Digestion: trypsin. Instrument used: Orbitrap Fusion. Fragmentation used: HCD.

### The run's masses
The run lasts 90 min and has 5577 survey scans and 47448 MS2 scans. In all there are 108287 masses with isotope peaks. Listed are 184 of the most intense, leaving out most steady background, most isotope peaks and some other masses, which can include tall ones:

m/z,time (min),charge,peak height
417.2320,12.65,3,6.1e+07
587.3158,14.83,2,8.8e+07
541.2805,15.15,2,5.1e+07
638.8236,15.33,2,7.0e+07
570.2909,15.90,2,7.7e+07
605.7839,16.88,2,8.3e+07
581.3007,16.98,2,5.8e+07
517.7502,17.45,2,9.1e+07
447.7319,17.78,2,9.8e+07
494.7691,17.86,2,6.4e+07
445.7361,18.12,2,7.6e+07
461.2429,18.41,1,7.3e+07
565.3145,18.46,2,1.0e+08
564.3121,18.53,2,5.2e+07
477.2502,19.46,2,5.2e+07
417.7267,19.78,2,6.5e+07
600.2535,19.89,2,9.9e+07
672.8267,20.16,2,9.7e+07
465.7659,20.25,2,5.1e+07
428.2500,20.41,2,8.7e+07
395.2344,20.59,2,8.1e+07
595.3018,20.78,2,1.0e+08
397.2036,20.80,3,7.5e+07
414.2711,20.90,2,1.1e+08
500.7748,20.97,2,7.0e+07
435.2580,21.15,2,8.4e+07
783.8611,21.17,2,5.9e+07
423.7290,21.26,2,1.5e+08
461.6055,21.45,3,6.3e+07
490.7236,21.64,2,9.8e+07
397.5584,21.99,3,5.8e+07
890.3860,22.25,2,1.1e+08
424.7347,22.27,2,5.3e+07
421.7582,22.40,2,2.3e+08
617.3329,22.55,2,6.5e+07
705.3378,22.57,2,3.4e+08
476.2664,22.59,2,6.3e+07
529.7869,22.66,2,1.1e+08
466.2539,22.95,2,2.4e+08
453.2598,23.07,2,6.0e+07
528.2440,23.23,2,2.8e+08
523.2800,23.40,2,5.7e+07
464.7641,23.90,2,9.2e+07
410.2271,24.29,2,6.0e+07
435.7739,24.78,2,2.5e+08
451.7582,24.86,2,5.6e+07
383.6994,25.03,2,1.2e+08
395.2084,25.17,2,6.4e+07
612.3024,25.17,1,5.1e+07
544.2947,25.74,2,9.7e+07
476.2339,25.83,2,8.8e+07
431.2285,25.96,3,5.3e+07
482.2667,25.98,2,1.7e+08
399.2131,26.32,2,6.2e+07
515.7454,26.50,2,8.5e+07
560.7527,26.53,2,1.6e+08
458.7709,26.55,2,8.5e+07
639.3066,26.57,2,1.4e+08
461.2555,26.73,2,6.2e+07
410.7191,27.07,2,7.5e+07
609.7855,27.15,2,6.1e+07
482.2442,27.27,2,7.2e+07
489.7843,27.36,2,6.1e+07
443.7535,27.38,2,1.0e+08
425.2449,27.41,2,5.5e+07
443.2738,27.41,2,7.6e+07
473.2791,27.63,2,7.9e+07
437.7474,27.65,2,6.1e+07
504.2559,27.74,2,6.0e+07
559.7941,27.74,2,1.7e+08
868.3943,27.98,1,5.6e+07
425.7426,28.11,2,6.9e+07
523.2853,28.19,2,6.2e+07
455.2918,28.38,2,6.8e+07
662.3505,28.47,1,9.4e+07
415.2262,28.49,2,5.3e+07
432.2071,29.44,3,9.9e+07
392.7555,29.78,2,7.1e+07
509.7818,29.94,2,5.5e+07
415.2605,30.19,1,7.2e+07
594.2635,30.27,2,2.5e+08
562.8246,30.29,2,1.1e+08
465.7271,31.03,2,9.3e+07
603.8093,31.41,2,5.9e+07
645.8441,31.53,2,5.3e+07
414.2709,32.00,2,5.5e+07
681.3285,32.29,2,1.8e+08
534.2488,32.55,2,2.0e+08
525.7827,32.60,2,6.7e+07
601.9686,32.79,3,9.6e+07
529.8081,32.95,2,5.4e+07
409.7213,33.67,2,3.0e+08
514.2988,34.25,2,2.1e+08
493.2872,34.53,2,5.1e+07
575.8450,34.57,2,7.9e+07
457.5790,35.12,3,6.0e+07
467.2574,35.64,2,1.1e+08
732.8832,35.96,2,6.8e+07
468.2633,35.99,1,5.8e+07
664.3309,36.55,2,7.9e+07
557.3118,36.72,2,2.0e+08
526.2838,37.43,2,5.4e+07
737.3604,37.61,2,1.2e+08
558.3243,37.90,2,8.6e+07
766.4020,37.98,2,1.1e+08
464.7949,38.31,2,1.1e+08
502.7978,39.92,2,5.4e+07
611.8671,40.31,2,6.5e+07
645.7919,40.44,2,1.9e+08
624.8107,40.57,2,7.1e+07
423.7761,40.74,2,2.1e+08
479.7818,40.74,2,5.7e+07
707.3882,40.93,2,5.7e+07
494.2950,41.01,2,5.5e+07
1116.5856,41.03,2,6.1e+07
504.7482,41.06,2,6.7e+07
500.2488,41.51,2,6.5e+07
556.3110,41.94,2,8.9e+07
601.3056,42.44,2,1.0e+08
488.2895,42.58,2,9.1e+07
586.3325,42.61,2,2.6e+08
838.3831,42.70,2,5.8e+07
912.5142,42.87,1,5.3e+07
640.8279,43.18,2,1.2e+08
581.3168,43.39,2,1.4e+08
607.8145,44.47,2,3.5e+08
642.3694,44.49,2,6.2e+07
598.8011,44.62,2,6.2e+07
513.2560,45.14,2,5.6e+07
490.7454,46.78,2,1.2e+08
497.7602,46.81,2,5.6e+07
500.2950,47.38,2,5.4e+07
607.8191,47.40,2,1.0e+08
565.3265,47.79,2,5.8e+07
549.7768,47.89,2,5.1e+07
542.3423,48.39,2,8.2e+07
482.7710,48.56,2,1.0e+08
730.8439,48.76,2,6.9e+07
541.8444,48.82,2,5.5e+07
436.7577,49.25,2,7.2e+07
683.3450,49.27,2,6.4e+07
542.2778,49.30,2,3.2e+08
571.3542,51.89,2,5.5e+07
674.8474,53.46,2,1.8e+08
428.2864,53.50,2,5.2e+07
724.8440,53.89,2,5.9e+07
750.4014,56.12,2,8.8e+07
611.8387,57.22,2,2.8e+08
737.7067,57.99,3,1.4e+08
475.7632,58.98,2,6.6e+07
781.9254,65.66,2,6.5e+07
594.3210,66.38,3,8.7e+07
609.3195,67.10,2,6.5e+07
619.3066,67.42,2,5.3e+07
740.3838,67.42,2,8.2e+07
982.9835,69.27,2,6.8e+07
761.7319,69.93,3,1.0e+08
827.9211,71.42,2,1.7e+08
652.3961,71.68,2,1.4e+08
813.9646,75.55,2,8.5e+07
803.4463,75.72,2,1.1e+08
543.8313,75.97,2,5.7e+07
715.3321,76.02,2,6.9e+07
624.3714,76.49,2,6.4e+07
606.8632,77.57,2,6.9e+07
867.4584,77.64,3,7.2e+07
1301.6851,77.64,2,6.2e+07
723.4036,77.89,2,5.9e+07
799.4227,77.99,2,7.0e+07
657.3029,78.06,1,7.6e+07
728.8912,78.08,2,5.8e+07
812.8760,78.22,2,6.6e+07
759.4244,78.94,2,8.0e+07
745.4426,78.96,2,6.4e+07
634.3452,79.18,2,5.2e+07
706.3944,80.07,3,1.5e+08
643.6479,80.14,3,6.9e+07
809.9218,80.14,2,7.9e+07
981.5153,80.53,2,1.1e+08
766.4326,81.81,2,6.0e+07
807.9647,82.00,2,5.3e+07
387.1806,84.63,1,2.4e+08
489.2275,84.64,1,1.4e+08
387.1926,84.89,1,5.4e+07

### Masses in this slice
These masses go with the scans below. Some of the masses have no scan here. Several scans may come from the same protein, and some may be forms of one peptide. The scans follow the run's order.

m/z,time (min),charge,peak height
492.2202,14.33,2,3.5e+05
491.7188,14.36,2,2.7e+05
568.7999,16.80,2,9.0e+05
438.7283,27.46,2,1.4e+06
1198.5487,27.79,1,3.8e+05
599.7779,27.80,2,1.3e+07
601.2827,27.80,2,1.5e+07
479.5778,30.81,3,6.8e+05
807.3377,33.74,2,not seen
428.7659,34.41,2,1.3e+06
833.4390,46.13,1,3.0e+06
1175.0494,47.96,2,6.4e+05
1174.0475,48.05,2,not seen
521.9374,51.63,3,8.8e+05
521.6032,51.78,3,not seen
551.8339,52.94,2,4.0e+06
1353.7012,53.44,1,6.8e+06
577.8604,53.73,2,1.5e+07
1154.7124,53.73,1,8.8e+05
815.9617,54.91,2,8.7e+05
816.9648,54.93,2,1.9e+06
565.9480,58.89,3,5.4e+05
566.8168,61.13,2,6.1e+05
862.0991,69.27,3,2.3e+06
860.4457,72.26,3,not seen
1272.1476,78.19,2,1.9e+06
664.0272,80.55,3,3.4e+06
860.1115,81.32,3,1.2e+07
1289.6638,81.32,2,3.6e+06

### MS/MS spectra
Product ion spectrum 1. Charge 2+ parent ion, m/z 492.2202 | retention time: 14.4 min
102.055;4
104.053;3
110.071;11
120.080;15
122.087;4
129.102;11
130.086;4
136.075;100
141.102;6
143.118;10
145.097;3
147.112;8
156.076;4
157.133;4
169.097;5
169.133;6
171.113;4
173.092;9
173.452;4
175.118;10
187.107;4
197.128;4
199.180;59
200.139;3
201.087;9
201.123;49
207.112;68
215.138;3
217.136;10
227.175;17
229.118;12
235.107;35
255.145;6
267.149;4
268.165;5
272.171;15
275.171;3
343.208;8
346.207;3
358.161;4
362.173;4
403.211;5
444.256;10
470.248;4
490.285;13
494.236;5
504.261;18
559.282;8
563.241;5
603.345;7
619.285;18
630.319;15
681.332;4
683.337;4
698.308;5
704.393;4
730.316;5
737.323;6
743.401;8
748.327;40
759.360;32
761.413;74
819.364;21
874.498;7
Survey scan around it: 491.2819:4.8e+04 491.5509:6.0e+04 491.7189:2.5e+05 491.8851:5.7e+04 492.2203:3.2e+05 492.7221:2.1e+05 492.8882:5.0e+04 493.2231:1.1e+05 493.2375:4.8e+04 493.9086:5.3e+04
Candidate sequences:
#1 YAEDTMPR picked at isotope +1 (confidence 99%)
Marked peaks: y1 (175.118) | y2 (272.171) | y3 (403.211) | y4 (504.261) | y5 (619.285) | y6 (748.327) | y7 (819.364) | b2 (235.107) | y2-NH3 (255.145) | y6-H2O (730.316) | a2 (207.112) | immonium E (102.055) | immonium M (104.053) | immonium Y (136.075)

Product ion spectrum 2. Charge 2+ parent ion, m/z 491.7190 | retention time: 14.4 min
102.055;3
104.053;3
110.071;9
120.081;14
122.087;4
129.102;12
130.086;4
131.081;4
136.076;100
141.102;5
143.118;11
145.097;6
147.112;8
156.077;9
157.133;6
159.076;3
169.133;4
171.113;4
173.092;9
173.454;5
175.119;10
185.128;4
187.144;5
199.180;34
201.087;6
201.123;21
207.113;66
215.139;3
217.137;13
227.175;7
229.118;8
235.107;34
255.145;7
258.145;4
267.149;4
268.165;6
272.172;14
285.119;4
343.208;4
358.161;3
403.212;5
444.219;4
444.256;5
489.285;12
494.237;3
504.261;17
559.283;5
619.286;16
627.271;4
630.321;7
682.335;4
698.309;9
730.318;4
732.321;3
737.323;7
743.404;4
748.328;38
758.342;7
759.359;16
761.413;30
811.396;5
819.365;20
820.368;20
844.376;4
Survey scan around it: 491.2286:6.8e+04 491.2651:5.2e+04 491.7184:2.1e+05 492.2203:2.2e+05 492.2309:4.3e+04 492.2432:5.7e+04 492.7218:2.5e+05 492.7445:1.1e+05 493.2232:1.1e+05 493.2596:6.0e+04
Candidate sequences:
#1 YAEDTMPR (confidence 99%)
Marked peaks: y1 (175.119) | y2 (272.172) | y3 (403.212) | y4 (504.261) | y5 (619.286) | y6 (748.328) | y7 (819.365) | b2 (235.107) | y2-NH3 (255.145) | y6-H2O (730.318) | a2 (207.113) | internal AE-CO (173.092) | internal AE (201.087) | immonium E (102.055) | immonium M (104.053) | immonium Y (136.076) | y7 iso1 (820.368)

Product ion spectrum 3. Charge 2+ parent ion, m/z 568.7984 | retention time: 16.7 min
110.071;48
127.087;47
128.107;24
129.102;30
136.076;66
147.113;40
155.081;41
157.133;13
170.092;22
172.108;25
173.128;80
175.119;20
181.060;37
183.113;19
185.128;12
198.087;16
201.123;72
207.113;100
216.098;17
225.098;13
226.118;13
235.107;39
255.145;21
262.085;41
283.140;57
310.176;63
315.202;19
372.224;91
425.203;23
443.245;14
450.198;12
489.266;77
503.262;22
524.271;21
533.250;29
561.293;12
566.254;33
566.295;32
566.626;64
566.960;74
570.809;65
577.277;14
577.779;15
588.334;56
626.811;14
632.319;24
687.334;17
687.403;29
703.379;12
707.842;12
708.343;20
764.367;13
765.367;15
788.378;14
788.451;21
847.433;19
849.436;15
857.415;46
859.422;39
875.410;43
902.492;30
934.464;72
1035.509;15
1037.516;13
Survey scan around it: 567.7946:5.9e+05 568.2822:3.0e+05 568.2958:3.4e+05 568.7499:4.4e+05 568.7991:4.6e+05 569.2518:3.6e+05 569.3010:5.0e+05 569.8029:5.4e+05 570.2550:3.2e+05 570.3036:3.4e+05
Candidate sequences:
#1 AYNTVVPTSGK (confidence 99%)
Marked peaks: y1 (147.113) | y5 (489.266) | y6 (588.334) | y7 (687.403) | y8 (788.451) | y9 (902.492) | b2 (235.107) | b4 (450.198) | y1-H2O (129.102) | y10-H2O++ (524.271) | a2 (207.113) | immonium Y (136.076)
Apparently also in the isolation window: VTSGSSLMPQK, charge 2, m/z 567.80; its peaks: b2 (201.123) | y3 (372.224) | y4 (503.262) | y6 (703.379) | y8 (847.433) | y9 (934.464) | y10 (1035.509)

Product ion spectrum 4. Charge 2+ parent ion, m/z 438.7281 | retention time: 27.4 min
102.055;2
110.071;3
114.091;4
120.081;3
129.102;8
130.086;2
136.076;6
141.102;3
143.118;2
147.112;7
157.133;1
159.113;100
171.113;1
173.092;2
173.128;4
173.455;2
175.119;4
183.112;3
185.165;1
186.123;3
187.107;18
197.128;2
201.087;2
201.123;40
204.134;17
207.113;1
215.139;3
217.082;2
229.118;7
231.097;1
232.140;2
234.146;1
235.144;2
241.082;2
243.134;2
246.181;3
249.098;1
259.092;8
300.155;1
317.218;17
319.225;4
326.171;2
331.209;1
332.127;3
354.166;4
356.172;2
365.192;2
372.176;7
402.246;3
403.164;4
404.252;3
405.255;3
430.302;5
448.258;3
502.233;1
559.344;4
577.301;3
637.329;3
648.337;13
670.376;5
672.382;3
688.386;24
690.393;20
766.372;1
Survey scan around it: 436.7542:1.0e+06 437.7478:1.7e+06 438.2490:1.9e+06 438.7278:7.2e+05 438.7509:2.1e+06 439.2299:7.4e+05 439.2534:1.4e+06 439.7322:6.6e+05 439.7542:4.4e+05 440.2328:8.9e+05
Candidate sequences:
#1 DLAEMAVK (confidence 99%)
Marked peaks: y1 (147.112) | y2 (246.181) | y3 (317.218) | y4 (448.258) | y5 (577.301) | y6 (648.337) | b2 (229.118) | b3 (300.155) | y1-H2O (129.102) | y1-NH3 (130.086) | a2 (201.123) | internal AEM (332.127) | internal AEMA (403.164) | immonium E (102.055)

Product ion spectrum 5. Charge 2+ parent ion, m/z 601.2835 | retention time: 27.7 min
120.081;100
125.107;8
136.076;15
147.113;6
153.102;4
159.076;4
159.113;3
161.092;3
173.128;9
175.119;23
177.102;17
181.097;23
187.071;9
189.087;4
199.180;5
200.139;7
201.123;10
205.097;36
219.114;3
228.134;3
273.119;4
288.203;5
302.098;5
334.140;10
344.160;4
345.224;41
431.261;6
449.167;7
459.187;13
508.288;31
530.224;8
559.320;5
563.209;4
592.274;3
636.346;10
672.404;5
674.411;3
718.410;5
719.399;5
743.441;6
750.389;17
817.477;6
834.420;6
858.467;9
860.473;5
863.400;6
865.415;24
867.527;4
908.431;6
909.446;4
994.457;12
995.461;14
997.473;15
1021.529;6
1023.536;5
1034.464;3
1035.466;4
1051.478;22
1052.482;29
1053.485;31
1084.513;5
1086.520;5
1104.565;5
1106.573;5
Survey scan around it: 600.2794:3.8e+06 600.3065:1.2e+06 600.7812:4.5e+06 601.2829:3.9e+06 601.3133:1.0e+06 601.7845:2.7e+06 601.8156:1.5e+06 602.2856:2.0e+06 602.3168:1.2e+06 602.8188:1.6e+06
Candidate sequences:
#1 FGEDNQYGLR picked at isotope +3 (confidence 99%)
Marked peaks: y1 (175.119) | y2 (288.203) | y3 (345.224) | y4 (508.288) | y5 (636.346) | y6 (750.389) | y7 (865.415) | y8 (994.457) | y9 (1051.478) | b2 (205.097) | b3 (334.140) | b4 (449.167) | b5 (563.209) | a2 (177.102) | internal GE-CO (159.076) | internal GE (187.071) | internal GED (302.098) | immonium F (120.081) | immonium Y (136.076) | y8 iso1 (995.461) | y9 iso1 (1052.482) | y9 iso2 (1053.485)

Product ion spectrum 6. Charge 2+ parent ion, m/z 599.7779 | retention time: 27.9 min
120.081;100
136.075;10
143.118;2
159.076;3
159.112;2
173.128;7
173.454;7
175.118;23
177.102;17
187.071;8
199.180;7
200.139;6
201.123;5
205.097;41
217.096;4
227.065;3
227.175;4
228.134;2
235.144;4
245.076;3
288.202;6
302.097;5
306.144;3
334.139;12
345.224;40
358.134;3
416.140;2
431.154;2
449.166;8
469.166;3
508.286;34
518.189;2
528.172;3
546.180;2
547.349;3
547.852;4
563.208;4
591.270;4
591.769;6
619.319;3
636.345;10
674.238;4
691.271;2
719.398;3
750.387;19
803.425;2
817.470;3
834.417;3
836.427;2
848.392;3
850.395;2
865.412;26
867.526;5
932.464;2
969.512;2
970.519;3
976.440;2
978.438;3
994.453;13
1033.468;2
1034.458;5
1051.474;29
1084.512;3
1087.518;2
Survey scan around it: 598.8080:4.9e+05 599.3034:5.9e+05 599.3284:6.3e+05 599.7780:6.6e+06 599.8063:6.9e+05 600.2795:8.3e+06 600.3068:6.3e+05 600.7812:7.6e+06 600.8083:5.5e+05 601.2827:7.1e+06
Candidate sequences:
#1 FGEDNQYGLR (confidence 99%)
Marked peaks: y1 (175.118) | y2 (288.202) | y3 (345.224) | y4 (508.286) | y5 (636.345) | y6 (750.387) | y7 (865.412) | y8 (994.453) | y9 (1051.474) | b2 (205.097) | b3 (334.139) | b4 (449.166) | b5 (563.208) | b6 (691.271) | y5-NH3 (619.319) | y7-NH3 (848.392) | y8-H2O (976.440) | y9-H2O (1033.468) | y9-NH3 (1034.458) | b4-H2O (431.154) | b5-NH3 (546.180) | b6-NH3 (674.238) | a2 (177.102) | a3 (306.144) | internal GE-CO (159.076) | internal GE (187.071) | internal ED-H2O (227.065) | internal ED (245.076) | internal GED (302.097) | internal DNQ (358.134) | internal GEDN (416.140) | immonium F (120.081) | immonium Y (136.075)

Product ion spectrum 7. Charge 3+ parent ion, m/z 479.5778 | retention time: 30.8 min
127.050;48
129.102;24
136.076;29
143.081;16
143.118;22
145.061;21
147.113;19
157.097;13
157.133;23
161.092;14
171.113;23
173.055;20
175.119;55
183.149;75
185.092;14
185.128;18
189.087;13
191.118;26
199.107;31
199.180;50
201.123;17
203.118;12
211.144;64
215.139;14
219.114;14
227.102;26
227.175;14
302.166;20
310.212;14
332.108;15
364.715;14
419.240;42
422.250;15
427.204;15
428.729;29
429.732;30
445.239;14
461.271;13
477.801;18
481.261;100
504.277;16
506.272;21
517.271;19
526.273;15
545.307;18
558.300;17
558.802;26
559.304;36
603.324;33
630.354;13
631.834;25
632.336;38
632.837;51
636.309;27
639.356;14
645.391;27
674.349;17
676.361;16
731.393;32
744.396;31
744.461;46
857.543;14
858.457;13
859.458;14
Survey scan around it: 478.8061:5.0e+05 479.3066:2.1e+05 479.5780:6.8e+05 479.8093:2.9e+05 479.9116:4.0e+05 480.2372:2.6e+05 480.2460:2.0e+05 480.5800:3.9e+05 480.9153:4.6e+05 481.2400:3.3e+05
Candidate sequences:
#1 GDFTRPGTPSPFR picked at isotope +2 (confidence 99%)
Marked peaks: y1 (175.119) | y3 (419.240) | y4 (506.272) | y5 (603.324) | y5++ (302.166) | y10++ (558.300) | y11++ (631.834) | b2 (173.055) | a2 (145.061) | y10++ iso1 (558.802) | y10++ iso2 (559.304) | y11++ iso1 (632.336) | y11++ iso2 (632.837)

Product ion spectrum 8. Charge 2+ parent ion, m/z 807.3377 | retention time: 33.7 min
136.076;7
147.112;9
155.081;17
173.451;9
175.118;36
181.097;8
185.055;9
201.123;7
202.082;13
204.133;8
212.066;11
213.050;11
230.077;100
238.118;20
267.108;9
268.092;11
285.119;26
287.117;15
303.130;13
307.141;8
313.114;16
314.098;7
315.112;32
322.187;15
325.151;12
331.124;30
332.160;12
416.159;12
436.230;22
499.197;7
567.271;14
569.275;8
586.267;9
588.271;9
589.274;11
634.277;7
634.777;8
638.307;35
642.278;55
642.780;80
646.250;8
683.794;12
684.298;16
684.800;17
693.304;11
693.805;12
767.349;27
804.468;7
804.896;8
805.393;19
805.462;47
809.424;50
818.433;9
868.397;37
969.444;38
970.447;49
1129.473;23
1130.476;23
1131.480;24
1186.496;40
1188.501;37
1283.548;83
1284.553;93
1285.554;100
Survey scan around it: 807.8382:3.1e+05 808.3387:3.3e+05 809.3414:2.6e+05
Candidate sequences:
#1 DNTPGC(+57.02)TTEAMNFR (confidence 99%)
Marked peaks: y1 (175.118) | y2 (322.187) | y3 (436.230) | y4 (567.271) | y5 (638.307) | y6 (767.349) | y7 (868.397) | y8 (969.444) | y9 (1129.473) | y10 (1186.496) | y11 (1283.548) | y11++ (642.278) | b2 (230.077) | b3 (331.124) | y12-H2O++ (683.794) | b2-H2O (212.066) | b2-NH3 (213.050) | b3-H2O (313.114) | b3-NH3 (314.098) | a2 (202.082) | a3 (303.130) | internal PG (155.081) | internal PGC(+57.02) (315.112) | internal TPGC(+57.02) (416.159) | internal PGC(+57.02)TTE (646.250) | y11++ iso1 (642.780) | y12-H2O++ iso1 (684.298) | y12-H2O++ iso2 (684.800) | y9 iso1 (1130.476) | y9 iso2 (1131.480) | y11 iso1 (1284.553) | y11 iso2 (1285.554)

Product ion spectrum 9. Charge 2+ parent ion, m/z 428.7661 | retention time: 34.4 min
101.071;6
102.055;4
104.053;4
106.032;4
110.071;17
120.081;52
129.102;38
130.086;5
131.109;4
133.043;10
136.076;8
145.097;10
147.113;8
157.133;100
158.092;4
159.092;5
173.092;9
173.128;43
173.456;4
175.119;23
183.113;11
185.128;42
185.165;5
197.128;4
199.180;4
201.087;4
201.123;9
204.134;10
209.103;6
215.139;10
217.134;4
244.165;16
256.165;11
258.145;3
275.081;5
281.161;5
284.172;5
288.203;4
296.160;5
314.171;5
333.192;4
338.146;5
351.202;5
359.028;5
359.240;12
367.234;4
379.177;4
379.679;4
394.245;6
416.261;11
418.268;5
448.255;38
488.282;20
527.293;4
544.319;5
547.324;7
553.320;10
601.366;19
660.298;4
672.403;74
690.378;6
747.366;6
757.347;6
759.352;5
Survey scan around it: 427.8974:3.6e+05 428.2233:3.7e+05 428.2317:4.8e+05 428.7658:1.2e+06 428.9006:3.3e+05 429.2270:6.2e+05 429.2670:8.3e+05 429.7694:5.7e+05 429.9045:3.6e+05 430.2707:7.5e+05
Candidate sequences:
#1 AIALELAR (confidence 98%)
Marked peaks: y1 (175.119) | y3 (359.240) | y4 (488.282) | y5 (601.366) | y6 (672.403) | b2 (185.128) | b3 (256.165) | y1-NH3 (158.092) | a2 (157.133) | internal ALE-H2O (296.160) | internal ALE (314.171) | immonium E (102.055)

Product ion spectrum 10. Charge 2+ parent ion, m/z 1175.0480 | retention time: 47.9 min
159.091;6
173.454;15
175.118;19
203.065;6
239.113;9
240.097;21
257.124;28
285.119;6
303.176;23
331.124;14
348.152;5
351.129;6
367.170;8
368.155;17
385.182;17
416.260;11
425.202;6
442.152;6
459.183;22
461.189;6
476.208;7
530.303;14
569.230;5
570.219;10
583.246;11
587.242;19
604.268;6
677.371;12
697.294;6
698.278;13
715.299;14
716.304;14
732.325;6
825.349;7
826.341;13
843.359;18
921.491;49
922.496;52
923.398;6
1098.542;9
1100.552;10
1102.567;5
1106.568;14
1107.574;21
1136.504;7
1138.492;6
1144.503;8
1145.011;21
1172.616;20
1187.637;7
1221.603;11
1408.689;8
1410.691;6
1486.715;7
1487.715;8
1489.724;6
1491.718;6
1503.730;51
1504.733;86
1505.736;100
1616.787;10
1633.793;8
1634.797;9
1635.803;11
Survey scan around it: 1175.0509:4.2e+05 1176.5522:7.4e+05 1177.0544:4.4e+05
Candidate sequences:
#1 SDQQQQQPGQDGQPFFNIQR picked at isotope +3 (confidence 99%)
Marked peaks: y1 (175.118) | y2 (303.176) | y3 (416.260) | y4 (530.303) | y5 (677.371) | y7 (921.491) | y9 (1106.568) | y10 (1221.603) | y13 (1503.730) | b2 (203.065) | b3 (331.124) | b4 (459.183) | b5 (587.242) | b6 (715.299) | b7 (843.359) | y13-NH3 (1486.715) | b4-NH3 (442.152) | b5-H2O (569.230) | b5-NH3 (570.219) | b6-H2O (697.294) | b6-NH3 (698.278) | b7-H2O (825.349) | internal QQQ (385.182) | internal PGQDGQ (583.246) | b6 iso1 (716.304) | y7 iso1 (922.496) | y9 iso1 (1107.574) | y13-NH3 iso1 (1487.715) | y13 iso1 (1504.733) | y13 iso2 (1505.736)

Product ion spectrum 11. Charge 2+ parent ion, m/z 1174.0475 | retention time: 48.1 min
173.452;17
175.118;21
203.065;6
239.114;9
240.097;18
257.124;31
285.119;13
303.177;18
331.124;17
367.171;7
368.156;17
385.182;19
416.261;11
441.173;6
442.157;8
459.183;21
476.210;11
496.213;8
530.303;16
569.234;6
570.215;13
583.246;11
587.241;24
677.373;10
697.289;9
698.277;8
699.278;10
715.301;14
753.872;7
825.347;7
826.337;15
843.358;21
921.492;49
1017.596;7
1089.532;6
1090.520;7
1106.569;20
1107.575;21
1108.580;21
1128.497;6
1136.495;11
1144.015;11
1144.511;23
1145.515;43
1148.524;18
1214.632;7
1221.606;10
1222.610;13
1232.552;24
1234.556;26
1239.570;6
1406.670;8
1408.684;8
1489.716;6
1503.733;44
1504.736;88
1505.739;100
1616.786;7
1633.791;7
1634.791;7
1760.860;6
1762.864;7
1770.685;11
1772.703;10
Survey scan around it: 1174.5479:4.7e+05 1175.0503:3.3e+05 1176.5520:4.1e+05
Candidate sequences:
#1 SDQQQQQPGQDGQPFFNIQR picked at isotope +1 (confidence 99%)
Marked peaks: y1 (175.118) | y2 (303.177) | y3 (416.261) | y4 (530.303) | y5 (677.373) | y7 (921.492) | y9 (1106.569) | y10 (1221.606) | y12 (1406.670) | y13 (1503.733) | b2 (203.065) | b3 (331.124) | b4 (459.183) | b5 (587.241) | b6 (715.301) | b7 (843.358) | b4-H2O (441.173) | b4-NH3 (442.157) | b5-H2O (569.234) | b5-NH3 (570.215) | b6-H2O (697.289) | b6-NH3 (698.277) | b7-H2O (825.347) | b7-NH3 (826.337) | internal QQQ (385.182) | internal PGQDGQ (583.246) | b6-NH3 iso1 (699.278) | y9 iso1 (1107.575) | y9 iso2 (1108.580) | y10 iso1 (1222.610) | y13 iso1 (1504.736) | y13 iso2 (1505.739)

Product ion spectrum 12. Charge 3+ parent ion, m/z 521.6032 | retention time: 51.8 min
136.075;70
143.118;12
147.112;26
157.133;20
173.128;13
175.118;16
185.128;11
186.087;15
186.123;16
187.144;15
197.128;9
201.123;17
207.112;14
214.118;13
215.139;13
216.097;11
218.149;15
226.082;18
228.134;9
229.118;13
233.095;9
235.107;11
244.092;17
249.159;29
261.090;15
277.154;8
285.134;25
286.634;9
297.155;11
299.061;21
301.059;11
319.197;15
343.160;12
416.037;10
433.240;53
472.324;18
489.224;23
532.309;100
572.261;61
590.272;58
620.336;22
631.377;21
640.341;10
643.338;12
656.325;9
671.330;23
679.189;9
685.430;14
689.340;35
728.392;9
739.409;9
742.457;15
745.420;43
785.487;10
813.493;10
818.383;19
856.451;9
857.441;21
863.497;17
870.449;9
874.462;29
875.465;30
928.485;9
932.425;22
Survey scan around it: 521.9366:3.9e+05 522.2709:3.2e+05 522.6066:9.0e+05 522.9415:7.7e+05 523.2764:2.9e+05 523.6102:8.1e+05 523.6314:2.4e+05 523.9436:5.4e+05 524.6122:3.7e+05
Candidate sequences:
#1 HFGFTVENVVNTAK (confidence 99%)
Marked peaks: y1 (147.112) | y2 (218.149) | y3 (319.197) | y4 (433.240) | y5 (532.309) | y6 (631.377) | y7 (745.420) | y8 (874.462) | b2 (285.134) | b4 (489.224) | b5 (590.272) | b6 (689.340) | b7 (818.383) | b8 (932.425) | y2-NH3 (201.123) | y7-NH3 (728.392) | y8-H2O (856.451) | y8-NH3 (857.441) | b5-H2O (572.261) | b5-H2O++ (286.634) | b6-H2O (671.330) | internal NV-CO (186.123) | internal NV (214.118) | internal NT (216.097) | internal EN-H2O (226.082) | internal VE (229.118) | internal EN (244.092) | internal VEN (343.160) | y8 iso1 (875.465)

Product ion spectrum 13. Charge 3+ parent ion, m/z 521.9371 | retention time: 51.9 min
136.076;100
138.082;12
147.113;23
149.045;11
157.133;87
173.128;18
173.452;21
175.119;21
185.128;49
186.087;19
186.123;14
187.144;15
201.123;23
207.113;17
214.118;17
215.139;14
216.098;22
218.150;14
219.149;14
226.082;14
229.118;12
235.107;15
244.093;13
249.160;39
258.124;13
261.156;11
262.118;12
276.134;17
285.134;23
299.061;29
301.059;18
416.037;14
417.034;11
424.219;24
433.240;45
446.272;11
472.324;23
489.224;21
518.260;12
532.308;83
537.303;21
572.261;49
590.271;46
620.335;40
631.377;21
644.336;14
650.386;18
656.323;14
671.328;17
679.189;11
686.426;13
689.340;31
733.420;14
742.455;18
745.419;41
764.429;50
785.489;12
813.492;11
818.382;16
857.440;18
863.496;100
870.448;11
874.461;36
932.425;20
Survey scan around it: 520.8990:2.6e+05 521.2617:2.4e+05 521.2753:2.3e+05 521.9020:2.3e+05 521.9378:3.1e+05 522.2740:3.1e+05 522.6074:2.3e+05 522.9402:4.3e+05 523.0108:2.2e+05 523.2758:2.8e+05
Candidate sequences:
#1 HFGFTVENVVNTAK picked at isotope +1 (confidence 99%)
Marked peaks: y1 (147.113) | y2 (218.150) | y4 (433.240) | y5 (532.308) | y6 (631.377) | y7 (745.419) | y8 (874.461) | b2 (285.134) | b4 (489.224) | b5 (590.271) | b6 (689.340) | b7 (818.382) | b8 (932.425) | y2-NH3 (201.123) | y8-NH3 (857.440) | b5-H2O (572.261) | b6-H2O (671.328)

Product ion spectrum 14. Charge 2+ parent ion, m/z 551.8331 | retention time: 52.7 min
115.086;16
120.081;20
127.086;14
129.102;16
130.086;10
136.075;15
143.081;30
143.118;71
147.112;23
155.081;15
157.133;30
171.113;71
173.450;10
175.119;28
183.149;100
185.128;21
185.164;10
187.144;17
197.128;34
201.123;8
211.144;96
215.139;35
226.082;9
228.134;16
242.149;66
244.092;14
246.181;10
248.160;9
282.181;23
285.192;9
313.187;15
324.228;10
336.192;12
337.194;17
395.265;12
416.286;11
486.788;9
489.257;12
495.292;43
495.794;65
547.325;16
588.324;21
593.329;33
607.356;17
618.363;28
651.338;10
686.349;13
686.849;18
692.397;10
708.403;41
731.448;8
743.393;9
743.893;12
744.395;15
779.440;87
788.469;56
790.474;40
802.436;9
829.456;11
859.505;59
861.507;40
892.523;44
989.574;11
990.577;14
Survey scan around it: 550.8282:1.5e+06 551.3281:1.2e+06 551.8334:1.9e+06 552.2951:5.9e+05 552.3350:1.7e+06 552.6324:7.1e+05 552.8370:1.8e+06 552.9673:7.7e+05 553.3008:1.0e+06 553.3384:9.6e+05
Candidate sequences:
#1 LPIATSFVVR (confidence 99%)
Marked peaks: y1 (175.119) | y5 (607.356) | y6 (708.403) | y7 (779.440) | y8 (892.523) | y9 (989.574) | y9++ (495.292) | b2 (211.144) | b3 (324.228) | b4 (395.265) | a2 (183.149) | internal PIA (282.181) | immonium F (120.081) | y9 iso1 (990.577)

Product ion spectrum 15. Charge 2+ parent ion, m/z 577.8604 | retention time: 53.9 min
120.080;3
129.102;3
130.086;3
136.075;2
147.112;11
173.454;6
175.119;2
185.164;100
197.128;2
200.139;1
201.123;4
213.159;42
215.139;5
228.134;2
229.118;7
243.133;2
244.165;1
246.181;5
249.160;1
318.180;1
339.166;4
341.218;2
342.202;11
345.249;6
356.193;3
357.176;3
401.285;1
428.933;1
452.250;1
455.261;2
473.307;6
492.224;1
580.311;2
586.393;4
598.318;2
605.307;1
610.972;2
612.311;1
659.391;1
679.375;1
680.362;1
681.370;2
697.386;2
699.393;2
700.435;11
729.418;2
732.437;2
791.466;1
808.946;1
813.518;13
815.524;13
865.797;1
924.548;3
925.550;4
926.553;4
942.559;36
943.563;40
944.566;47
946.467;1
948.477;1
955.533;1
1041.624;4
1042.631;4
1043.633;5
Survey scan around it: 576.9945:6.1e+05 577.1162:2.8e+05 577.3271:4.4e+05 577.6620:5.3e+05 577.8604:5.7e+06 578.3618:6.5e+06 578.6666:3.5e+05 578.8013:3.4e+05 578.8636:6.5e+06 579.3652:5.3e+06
Candidate sequences:
#1 LVELNLQVVK (confidence 99%)
Marked peaks: y1 (147.112) | y2 (246.181) | y3 (345.249) | y4 (473.307) | y5 (586.393) | y6 (700.435) | y7 (813.518) | y8 (942.559) | y9 (1041.624) | b2 (213.159) | b3 (342.202) | y1-H2O (129.102) | y1-NH3 (130.086) | y8-H2O (924.548) | a2 (185.164) | internal LN-CO (200.139) | internal VE-CO (201.123) | internal EL-CO (215.139) | internal LN (228.134) | internal VE (229.118) | internal EL (243.133) | internal ELN-H2O (339.166) | internal LNL (341.218) | internal NLQ (356.193) | internal ELN (357.176) | internal NLQV (455.261) | y8 iso1 (943.563) | y8 iso2 (944.566) | y9 iso1 (1042.631) | y9 iso2 (1043.633)

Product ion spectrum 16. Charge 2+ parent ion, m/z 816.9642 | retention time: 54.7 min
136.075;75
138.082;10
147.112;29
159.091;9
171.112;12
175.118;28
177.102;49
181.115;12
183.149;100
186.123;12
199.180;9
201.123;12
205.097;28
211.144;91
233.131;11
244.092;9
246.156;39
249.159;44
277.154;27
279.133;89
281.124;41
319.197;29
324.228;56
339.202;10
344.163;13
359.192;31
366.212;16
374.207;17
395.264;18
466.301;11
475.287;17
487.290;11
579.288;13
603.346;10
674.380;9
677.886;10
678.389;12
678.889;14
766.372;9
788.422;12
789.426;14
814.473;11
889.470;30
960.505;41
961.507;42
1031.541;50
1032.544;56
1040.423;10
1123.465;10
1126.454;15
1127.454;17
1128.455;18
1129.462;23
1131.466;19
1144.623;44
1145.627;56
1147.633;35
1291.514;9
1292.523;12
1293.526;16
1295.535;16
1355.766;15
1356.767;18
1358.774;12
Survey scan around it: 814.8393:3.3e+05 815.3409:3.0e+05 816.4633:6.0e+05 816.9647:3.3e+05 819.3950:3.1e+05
Candidate sequences:
#1 YLPILAATNAQGVTAK picked at isotope +2 (confidence 99%)
Marked peaks: y1 (147.112) | y3 (319.197) | y5 (475.287) | y6 (603.346) | y7 (674.380) | y8 (788.422) | y9 (889.470) | y10 (960.505) | y11 (1031.541) | y12 (1144.623) | y14++ (677.886) | b2 (277.154) | b3 (374.207) | b4 (487.290) | y2-NH3 (201.123) | a2 (249.159) | internal LPI (324.228) | internal PILA (395.264) | internal PILAA (466.301) | immonium Y (136.075) | y14++ iso1 (678.389) | y14++ iso2 (678.889) | y8 iso1 (789.426) | y10 iso1 (961.507) | y11 iso1 (1032.544) | y12 iso1 (1145.627)

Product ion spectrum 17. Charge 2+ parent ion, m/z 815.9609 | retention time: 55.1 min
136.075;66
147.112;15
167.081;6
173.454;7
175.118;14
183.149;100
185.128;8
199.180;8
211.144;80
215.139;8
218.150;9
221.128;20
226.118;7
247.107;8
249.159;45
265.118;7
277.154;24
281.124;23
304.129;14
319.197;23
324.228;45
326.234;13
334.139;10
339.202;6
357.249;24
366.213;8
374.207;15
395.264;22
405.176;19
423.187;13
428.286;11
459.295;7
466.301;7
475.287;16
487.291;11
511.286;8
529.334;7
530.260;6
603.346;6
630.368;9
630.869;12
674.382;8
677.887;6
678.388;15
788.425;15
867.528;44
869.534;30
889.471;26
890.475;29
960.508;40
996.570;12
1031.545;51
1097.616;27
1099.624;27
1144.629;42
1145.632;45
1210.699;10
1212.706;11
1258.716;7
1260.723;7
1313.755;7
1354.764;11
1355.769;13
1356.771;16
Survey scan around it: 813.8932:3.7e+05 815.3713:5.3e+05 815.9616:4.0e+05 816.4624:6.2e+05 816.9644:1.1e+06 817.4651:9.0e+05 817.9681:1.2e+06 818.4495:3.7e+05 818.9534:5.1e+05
Candidate sequences:
#1 YLPILAATNAQGVTAK (confidence 99%)
Marked peaks: y1 (147.112) | y2 (218.150) | y3 (319.197) | y5 (475.287) | y6 (603.346) | y7 (674.382) | y8 (788.425) | y9 (889.471) | y10 (960.508) | y11 (1031.545) | y12 (1144.629) | y14 (1354.764) | y14++ (677.887) | b2 (277.154) | b3 (374.207) | b4 (487.291) | a2 (249.159) | a4 (459.295) | internal LPI (324.228) | internal PILA (395.264) | internal PILAA (466.301) | immonium Y (136.075) | y9 iso1 (890.475) | y12 iso1 (1145.632) | y14 iso1 (1355.769) | y14 iso2 (1356.771)

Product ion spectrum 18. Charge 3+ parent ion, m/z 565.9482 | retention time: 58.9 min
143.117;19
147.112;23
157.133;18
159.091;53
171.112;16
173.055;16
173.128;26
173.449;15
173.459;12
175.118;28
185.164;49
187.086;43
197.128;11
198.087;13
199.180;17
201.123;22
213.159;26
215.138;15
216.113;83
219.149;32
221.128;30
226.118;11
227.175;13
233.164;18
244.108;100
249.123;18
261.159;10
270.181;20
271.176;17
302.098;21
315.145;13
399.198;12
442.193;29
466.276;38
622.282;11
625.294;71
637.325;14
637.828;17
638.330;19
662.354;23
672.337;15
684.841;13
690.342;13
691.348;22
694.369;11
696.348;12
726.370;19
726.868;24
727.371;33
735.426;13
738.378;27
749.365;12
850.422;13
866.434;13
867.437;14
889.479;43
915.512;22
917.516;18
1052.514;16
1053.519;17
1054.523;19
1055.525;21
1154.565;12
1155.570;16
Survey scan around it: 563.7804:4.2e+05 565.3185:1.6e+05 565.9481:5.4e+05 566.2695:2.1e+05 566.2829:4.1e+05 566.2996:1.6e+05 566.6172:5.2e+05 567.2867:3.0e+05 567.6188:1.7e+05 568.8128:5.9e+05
Candidate sequences:
#1 GWAGGLTWQLPEHDK picked at isotope +1 (confidence 99%)
Marked peaks: y1 (147.112) | y3 (399.198) | y5 (625.294) | y6 (738.378) | y7 (866.434) | y8 (1052.514) | y13++ (726.370) | b2 (244.108) | b3 (315.145) | b10-NH3 (1053.519) | a2 (216.113) | immonium W (159.091) | y13++ iso1 (726.868) | y13++ iso2 (727.371) | y7 iso1 (867.437) | b10-NH3 iso1 (1054.523) | b10-NH3 iso2 (1055.525)

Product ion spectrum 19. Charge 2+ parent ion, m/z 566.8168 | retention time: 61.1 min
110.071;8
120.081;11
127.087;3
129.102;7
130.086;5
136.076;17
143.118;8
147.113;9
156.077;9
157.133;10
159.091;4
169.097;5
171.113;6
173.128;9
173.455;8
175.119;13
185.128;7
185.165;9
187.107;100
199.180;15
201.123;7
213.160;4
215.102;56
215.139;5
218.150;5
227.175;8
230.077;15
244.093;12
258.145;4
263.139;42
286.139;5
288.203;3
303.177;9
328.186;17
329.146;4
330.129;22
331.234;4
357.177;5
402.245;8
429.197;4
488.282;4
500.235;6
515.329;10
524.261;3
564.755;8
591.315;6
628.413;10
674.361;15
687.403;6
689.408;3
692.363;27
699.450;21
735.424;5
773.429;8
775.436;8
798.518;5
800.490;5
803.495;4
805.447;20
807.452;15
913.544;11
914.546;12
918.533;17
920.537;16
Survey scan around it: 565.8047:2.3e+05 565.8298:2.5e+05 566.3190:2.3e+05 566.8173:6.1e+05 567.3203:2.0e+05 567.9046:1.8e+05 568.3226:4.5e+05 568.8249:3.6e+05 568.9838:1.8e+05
Candidate sequences:
#1 DVLLTMELAK (confidence 99%)
Marked peaks: y1 (147.113) | y2 (218.150) | y3 (331.234) | y5 (591.315) | y6 (692.363) | y7 (805.447) | y8 (918.533) | b2 (215.102) | b3 (328.186) | y1-H2O (129.102) | y1-NH3 (130.086) | y2-NH3 (201.123) | a2 (187.107)

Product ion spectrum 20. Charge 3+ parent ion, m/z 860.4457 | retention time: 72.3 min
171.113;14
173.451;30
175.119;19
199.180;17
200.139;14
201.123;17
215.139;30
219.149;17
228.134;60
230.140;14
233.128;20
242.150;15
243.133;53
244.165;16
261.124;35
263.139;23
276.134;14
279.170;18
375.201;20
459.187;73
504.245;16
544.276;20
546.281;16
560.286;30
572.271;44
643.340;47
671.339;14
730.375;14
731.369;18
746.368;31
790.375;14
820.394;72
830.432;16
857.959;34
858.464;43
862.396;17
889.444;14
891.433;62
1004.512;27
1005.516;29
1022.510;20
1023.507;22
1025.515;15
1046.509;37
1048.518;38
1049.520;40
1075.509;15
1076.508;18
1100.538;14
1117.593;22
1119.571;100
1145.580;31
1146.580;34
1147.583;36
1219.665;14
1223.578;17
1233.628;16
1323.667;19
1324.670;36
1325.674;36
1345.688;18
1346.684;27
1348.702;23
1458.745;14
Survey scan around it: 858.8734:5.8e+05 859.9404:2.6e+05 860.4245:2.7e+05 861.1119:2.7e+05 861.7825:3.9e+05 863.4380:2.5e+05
Candidate sequences:
#1 IELSSTQQTEINLPYITADASGPK picked at isotope +3 (confidence 80%)
#2 none of these (confidence 20%)
Marked peaks: y2 (244.165) | y8 (746.368) | y10 (1022.510) | y11 (1119.571) | y11++ (560.286) | y13 (1346.684) | b2 (243.133) | y10-H2O (1004.512) | a2 (215.139) | y10-H2O iso1 (1005.516) | y10 iso1 (1023.507)

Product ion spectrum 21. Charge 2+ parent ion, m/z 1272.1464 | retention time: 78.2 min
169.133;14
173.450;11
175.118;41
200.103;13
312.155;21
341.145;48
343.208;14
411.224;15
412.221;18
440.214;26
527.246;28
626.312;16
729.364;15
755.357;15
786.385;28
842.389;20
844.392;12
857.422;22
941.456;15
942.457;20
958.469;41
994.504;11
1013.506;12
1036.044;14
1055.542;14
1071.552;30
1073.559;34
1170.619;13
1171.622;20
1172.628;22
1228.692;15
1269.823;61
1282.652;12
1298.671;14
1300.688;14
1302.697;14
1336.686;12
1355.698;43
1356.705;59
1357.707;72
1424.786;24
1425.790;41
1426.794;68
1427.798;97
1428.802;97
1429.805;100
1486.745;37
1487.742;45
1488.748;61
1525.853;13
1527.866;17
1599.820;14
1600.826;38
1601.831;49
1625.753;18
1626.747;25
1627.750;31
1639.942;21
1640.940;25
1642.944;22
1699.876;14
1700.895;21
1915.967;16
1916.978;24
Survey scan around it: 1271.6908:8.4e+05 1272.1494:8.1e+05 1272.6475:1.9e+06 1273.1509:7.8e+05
Candidate sequences:
#1 VAP(+15.99)DQVSEVIMGQVLTAGSGQNPAR picked at isotope +3 (confidence 99%)
Marked peaks: y1 (175.118) | y3 (343.208) | y7 (729.364) | y8 (786.385) | y9 (857.422) | y10 (958.469) | y11 (1071.552) | y12 (1170.619) | y13 (1298.671) | y14 (1355.698) | y15 (1486.745) | y16 (1599.820) | b5 (527.246) | b6 (626.312) | b8 (842.389) | b9 (941.456) | b9 iso1 (942.457) | y12 iso1 (1171.622) | y12 iso2 (1172.628) | y14 iso1 (1356.705) | y14 iso2 (1357.707) | y15 iso1 (1487.742) | y15 iso2 (1488.748) | y16 iso1 (1600.826) | y16 iso2 (1601.831)

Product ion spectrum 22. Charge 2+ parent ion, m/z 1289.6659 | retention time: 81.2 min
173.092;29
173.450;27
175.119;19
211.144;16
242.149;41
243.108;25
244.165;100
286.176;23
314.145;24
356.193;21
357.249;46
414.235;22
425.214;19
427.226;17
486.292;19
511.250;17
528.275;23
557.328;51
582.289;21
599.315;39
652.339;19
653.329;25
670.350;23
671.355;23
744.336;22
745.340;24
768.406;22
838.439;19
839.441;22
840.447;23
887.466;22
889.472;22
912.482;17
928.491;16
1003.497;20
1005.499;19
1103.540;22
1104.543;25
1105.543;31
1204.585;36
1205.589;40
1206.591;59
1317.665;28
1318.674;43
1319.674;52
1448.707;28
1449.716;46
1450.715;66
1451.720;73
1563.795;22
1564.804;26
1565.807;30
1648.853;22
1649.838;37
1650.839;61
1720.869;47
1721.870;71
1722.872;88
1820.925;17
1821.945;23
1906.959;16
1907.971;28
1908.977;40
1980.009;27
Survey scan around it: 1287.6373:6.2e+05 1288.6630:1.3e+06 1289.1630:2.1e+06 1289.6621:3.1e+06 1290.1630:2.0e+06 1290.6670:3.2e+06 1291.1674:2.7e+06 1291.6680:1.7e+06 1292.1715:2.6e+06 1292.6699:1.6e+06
Candidate sequences:
#1 TALQNAASVASLMLTTDC(+57.02)AVAELPK picked at isotope +3 (confidence 99%)
Marked peaks: y2 (244.165) | y3 (357.249) | y4 (486.292) | y5 (557.328) | y8 (887.466) | y10 (1103.540) | y11 (1204.585) | y12 (1317.665) | y13 (1448.707) | b2 (173.092) | b3 (286.176) | b4 (414.235) | b5 (528.275) | b6 (599.315) | b7 (670.350) | b5-NH3 (511.250) | b6-NH3 (582.289) | b7-H2O (652.339) | b7-NH3 (653.329) | b9-H2O (838.439) | internal AVA (242.149) | internal QNA (314.145) | internal LQN (356.193) | internal ALQN (427.226) | b7 iso1 (671.355) | b9-H2O iso1 (839.441) | b9-H2O iso2 (840.447) | y10 iso1 (1104.543) | y10 iso2 (1105.543) | y11 iso1 (1205.589) | y11 iso2 (1206.591) | y12 iso1 (1318.674) | y12 iso2 (1319.674) | y13 iso1 (1449.716) | y13 iso2 (1450.715) | y13 iso3 (1451.720)

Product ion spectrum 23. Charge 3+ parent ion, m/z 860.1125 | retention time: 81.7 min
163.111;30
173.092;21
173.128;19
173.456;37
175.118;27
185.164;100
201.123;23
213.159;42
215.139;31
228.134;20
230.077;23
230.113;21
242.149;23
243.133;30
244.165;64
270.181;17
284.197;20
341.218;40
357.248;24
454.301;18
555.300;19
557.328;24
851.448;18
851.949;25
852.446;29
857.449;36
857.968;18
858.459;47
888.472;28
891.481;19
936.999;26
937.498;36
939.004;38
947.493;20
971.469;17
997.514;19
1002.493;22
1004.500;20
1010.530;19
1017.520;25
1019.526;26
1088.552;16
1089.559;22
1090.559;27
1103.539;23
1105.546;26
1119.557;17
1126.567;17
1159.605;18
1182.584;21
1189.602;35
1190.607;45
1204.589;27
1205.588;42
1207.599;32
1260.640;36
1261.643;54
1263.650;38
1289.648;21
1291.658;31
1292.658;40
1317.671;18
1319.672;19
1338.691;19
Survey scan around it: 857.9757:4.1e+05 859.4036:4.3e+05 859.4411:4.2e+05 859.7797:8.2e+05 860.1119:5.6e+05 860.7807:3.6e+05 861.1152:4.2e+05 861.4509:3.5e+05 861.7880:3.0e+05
Candidate sequences:
#1 TALQNAASVASLMLTTDC(+57.02)AVAELPK picked at isotope +3 (confidence 90%)
Marked peaks: y2 (244.165) | y3 (357.248) | y5 (557.328) | y9 (1002.493) | y10 (1103.539) | y11 (1204.589) | y12 (1317.671) | b2 (173.092) | y11 iso1 (1205.588)

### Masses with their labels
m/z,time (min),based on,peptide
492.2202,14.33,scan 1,YAEDTMPR picked at isotope +1
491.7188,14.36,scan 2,YAEDTMPR
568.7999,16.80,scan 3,AYNTVVPTSGK
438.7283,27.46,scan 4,DLAEMAVK
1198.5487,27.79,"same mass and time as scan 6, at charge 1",FGEDNQYGLR
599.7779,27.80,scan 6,FGEDNQYGLR
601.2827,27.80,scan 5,FGEDNQYGLR picked at isotope +3
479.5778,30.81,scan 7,GDFTRPGTPSPFR picked at isotope +2
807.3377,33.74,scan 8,DNTPGC(+57.02)TTEAMNFR
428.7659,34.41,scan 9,AIALELAR
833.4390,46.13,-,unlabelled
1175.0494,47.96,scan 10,SDQQQQQPGQDGQPFFNIQR picked at isotope +3
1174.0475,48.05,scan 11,SDQQQQQPGQDGQPFFNIQR picked at isotope +1
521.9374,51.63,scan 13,HFGFTVENVVNTAK picked at isotope +1
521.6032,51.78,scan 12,HFGFTVENVVNTAK
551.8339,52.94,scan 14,LPIATSFVVR
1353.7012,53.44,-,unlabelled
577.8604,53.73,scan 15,LVELNLQVVK
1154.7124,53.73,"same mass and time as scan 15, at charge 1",LVELNLQVVK
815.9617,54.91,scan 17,YLPILAATNAQGVTAK
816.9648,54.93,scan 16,YLPILAATNAQGVTAK picked at isotope +2
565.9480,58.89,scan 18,GWAGGLTWQLPEHDK picked at isotope +1
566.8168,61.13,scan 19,DVLLTMELAK
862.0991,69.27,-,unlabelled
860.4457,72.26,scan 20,IELSSTQQTEINLPYITADASGPK picked at isotope +3 (uncertain)
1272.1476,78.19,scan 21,VAP(+15.99)DQVSEVIMGQVLTAGSGQNPAR picked at isotope +3
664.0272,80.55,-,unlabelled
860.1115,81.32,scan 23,TALQNAASVASLMLTTDC(+57.02)AVAELPK picked at isotope +3
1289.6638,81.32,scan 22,TALQNAASVASLMLTTDC(+57.02)AVAELPK picked at isotope +3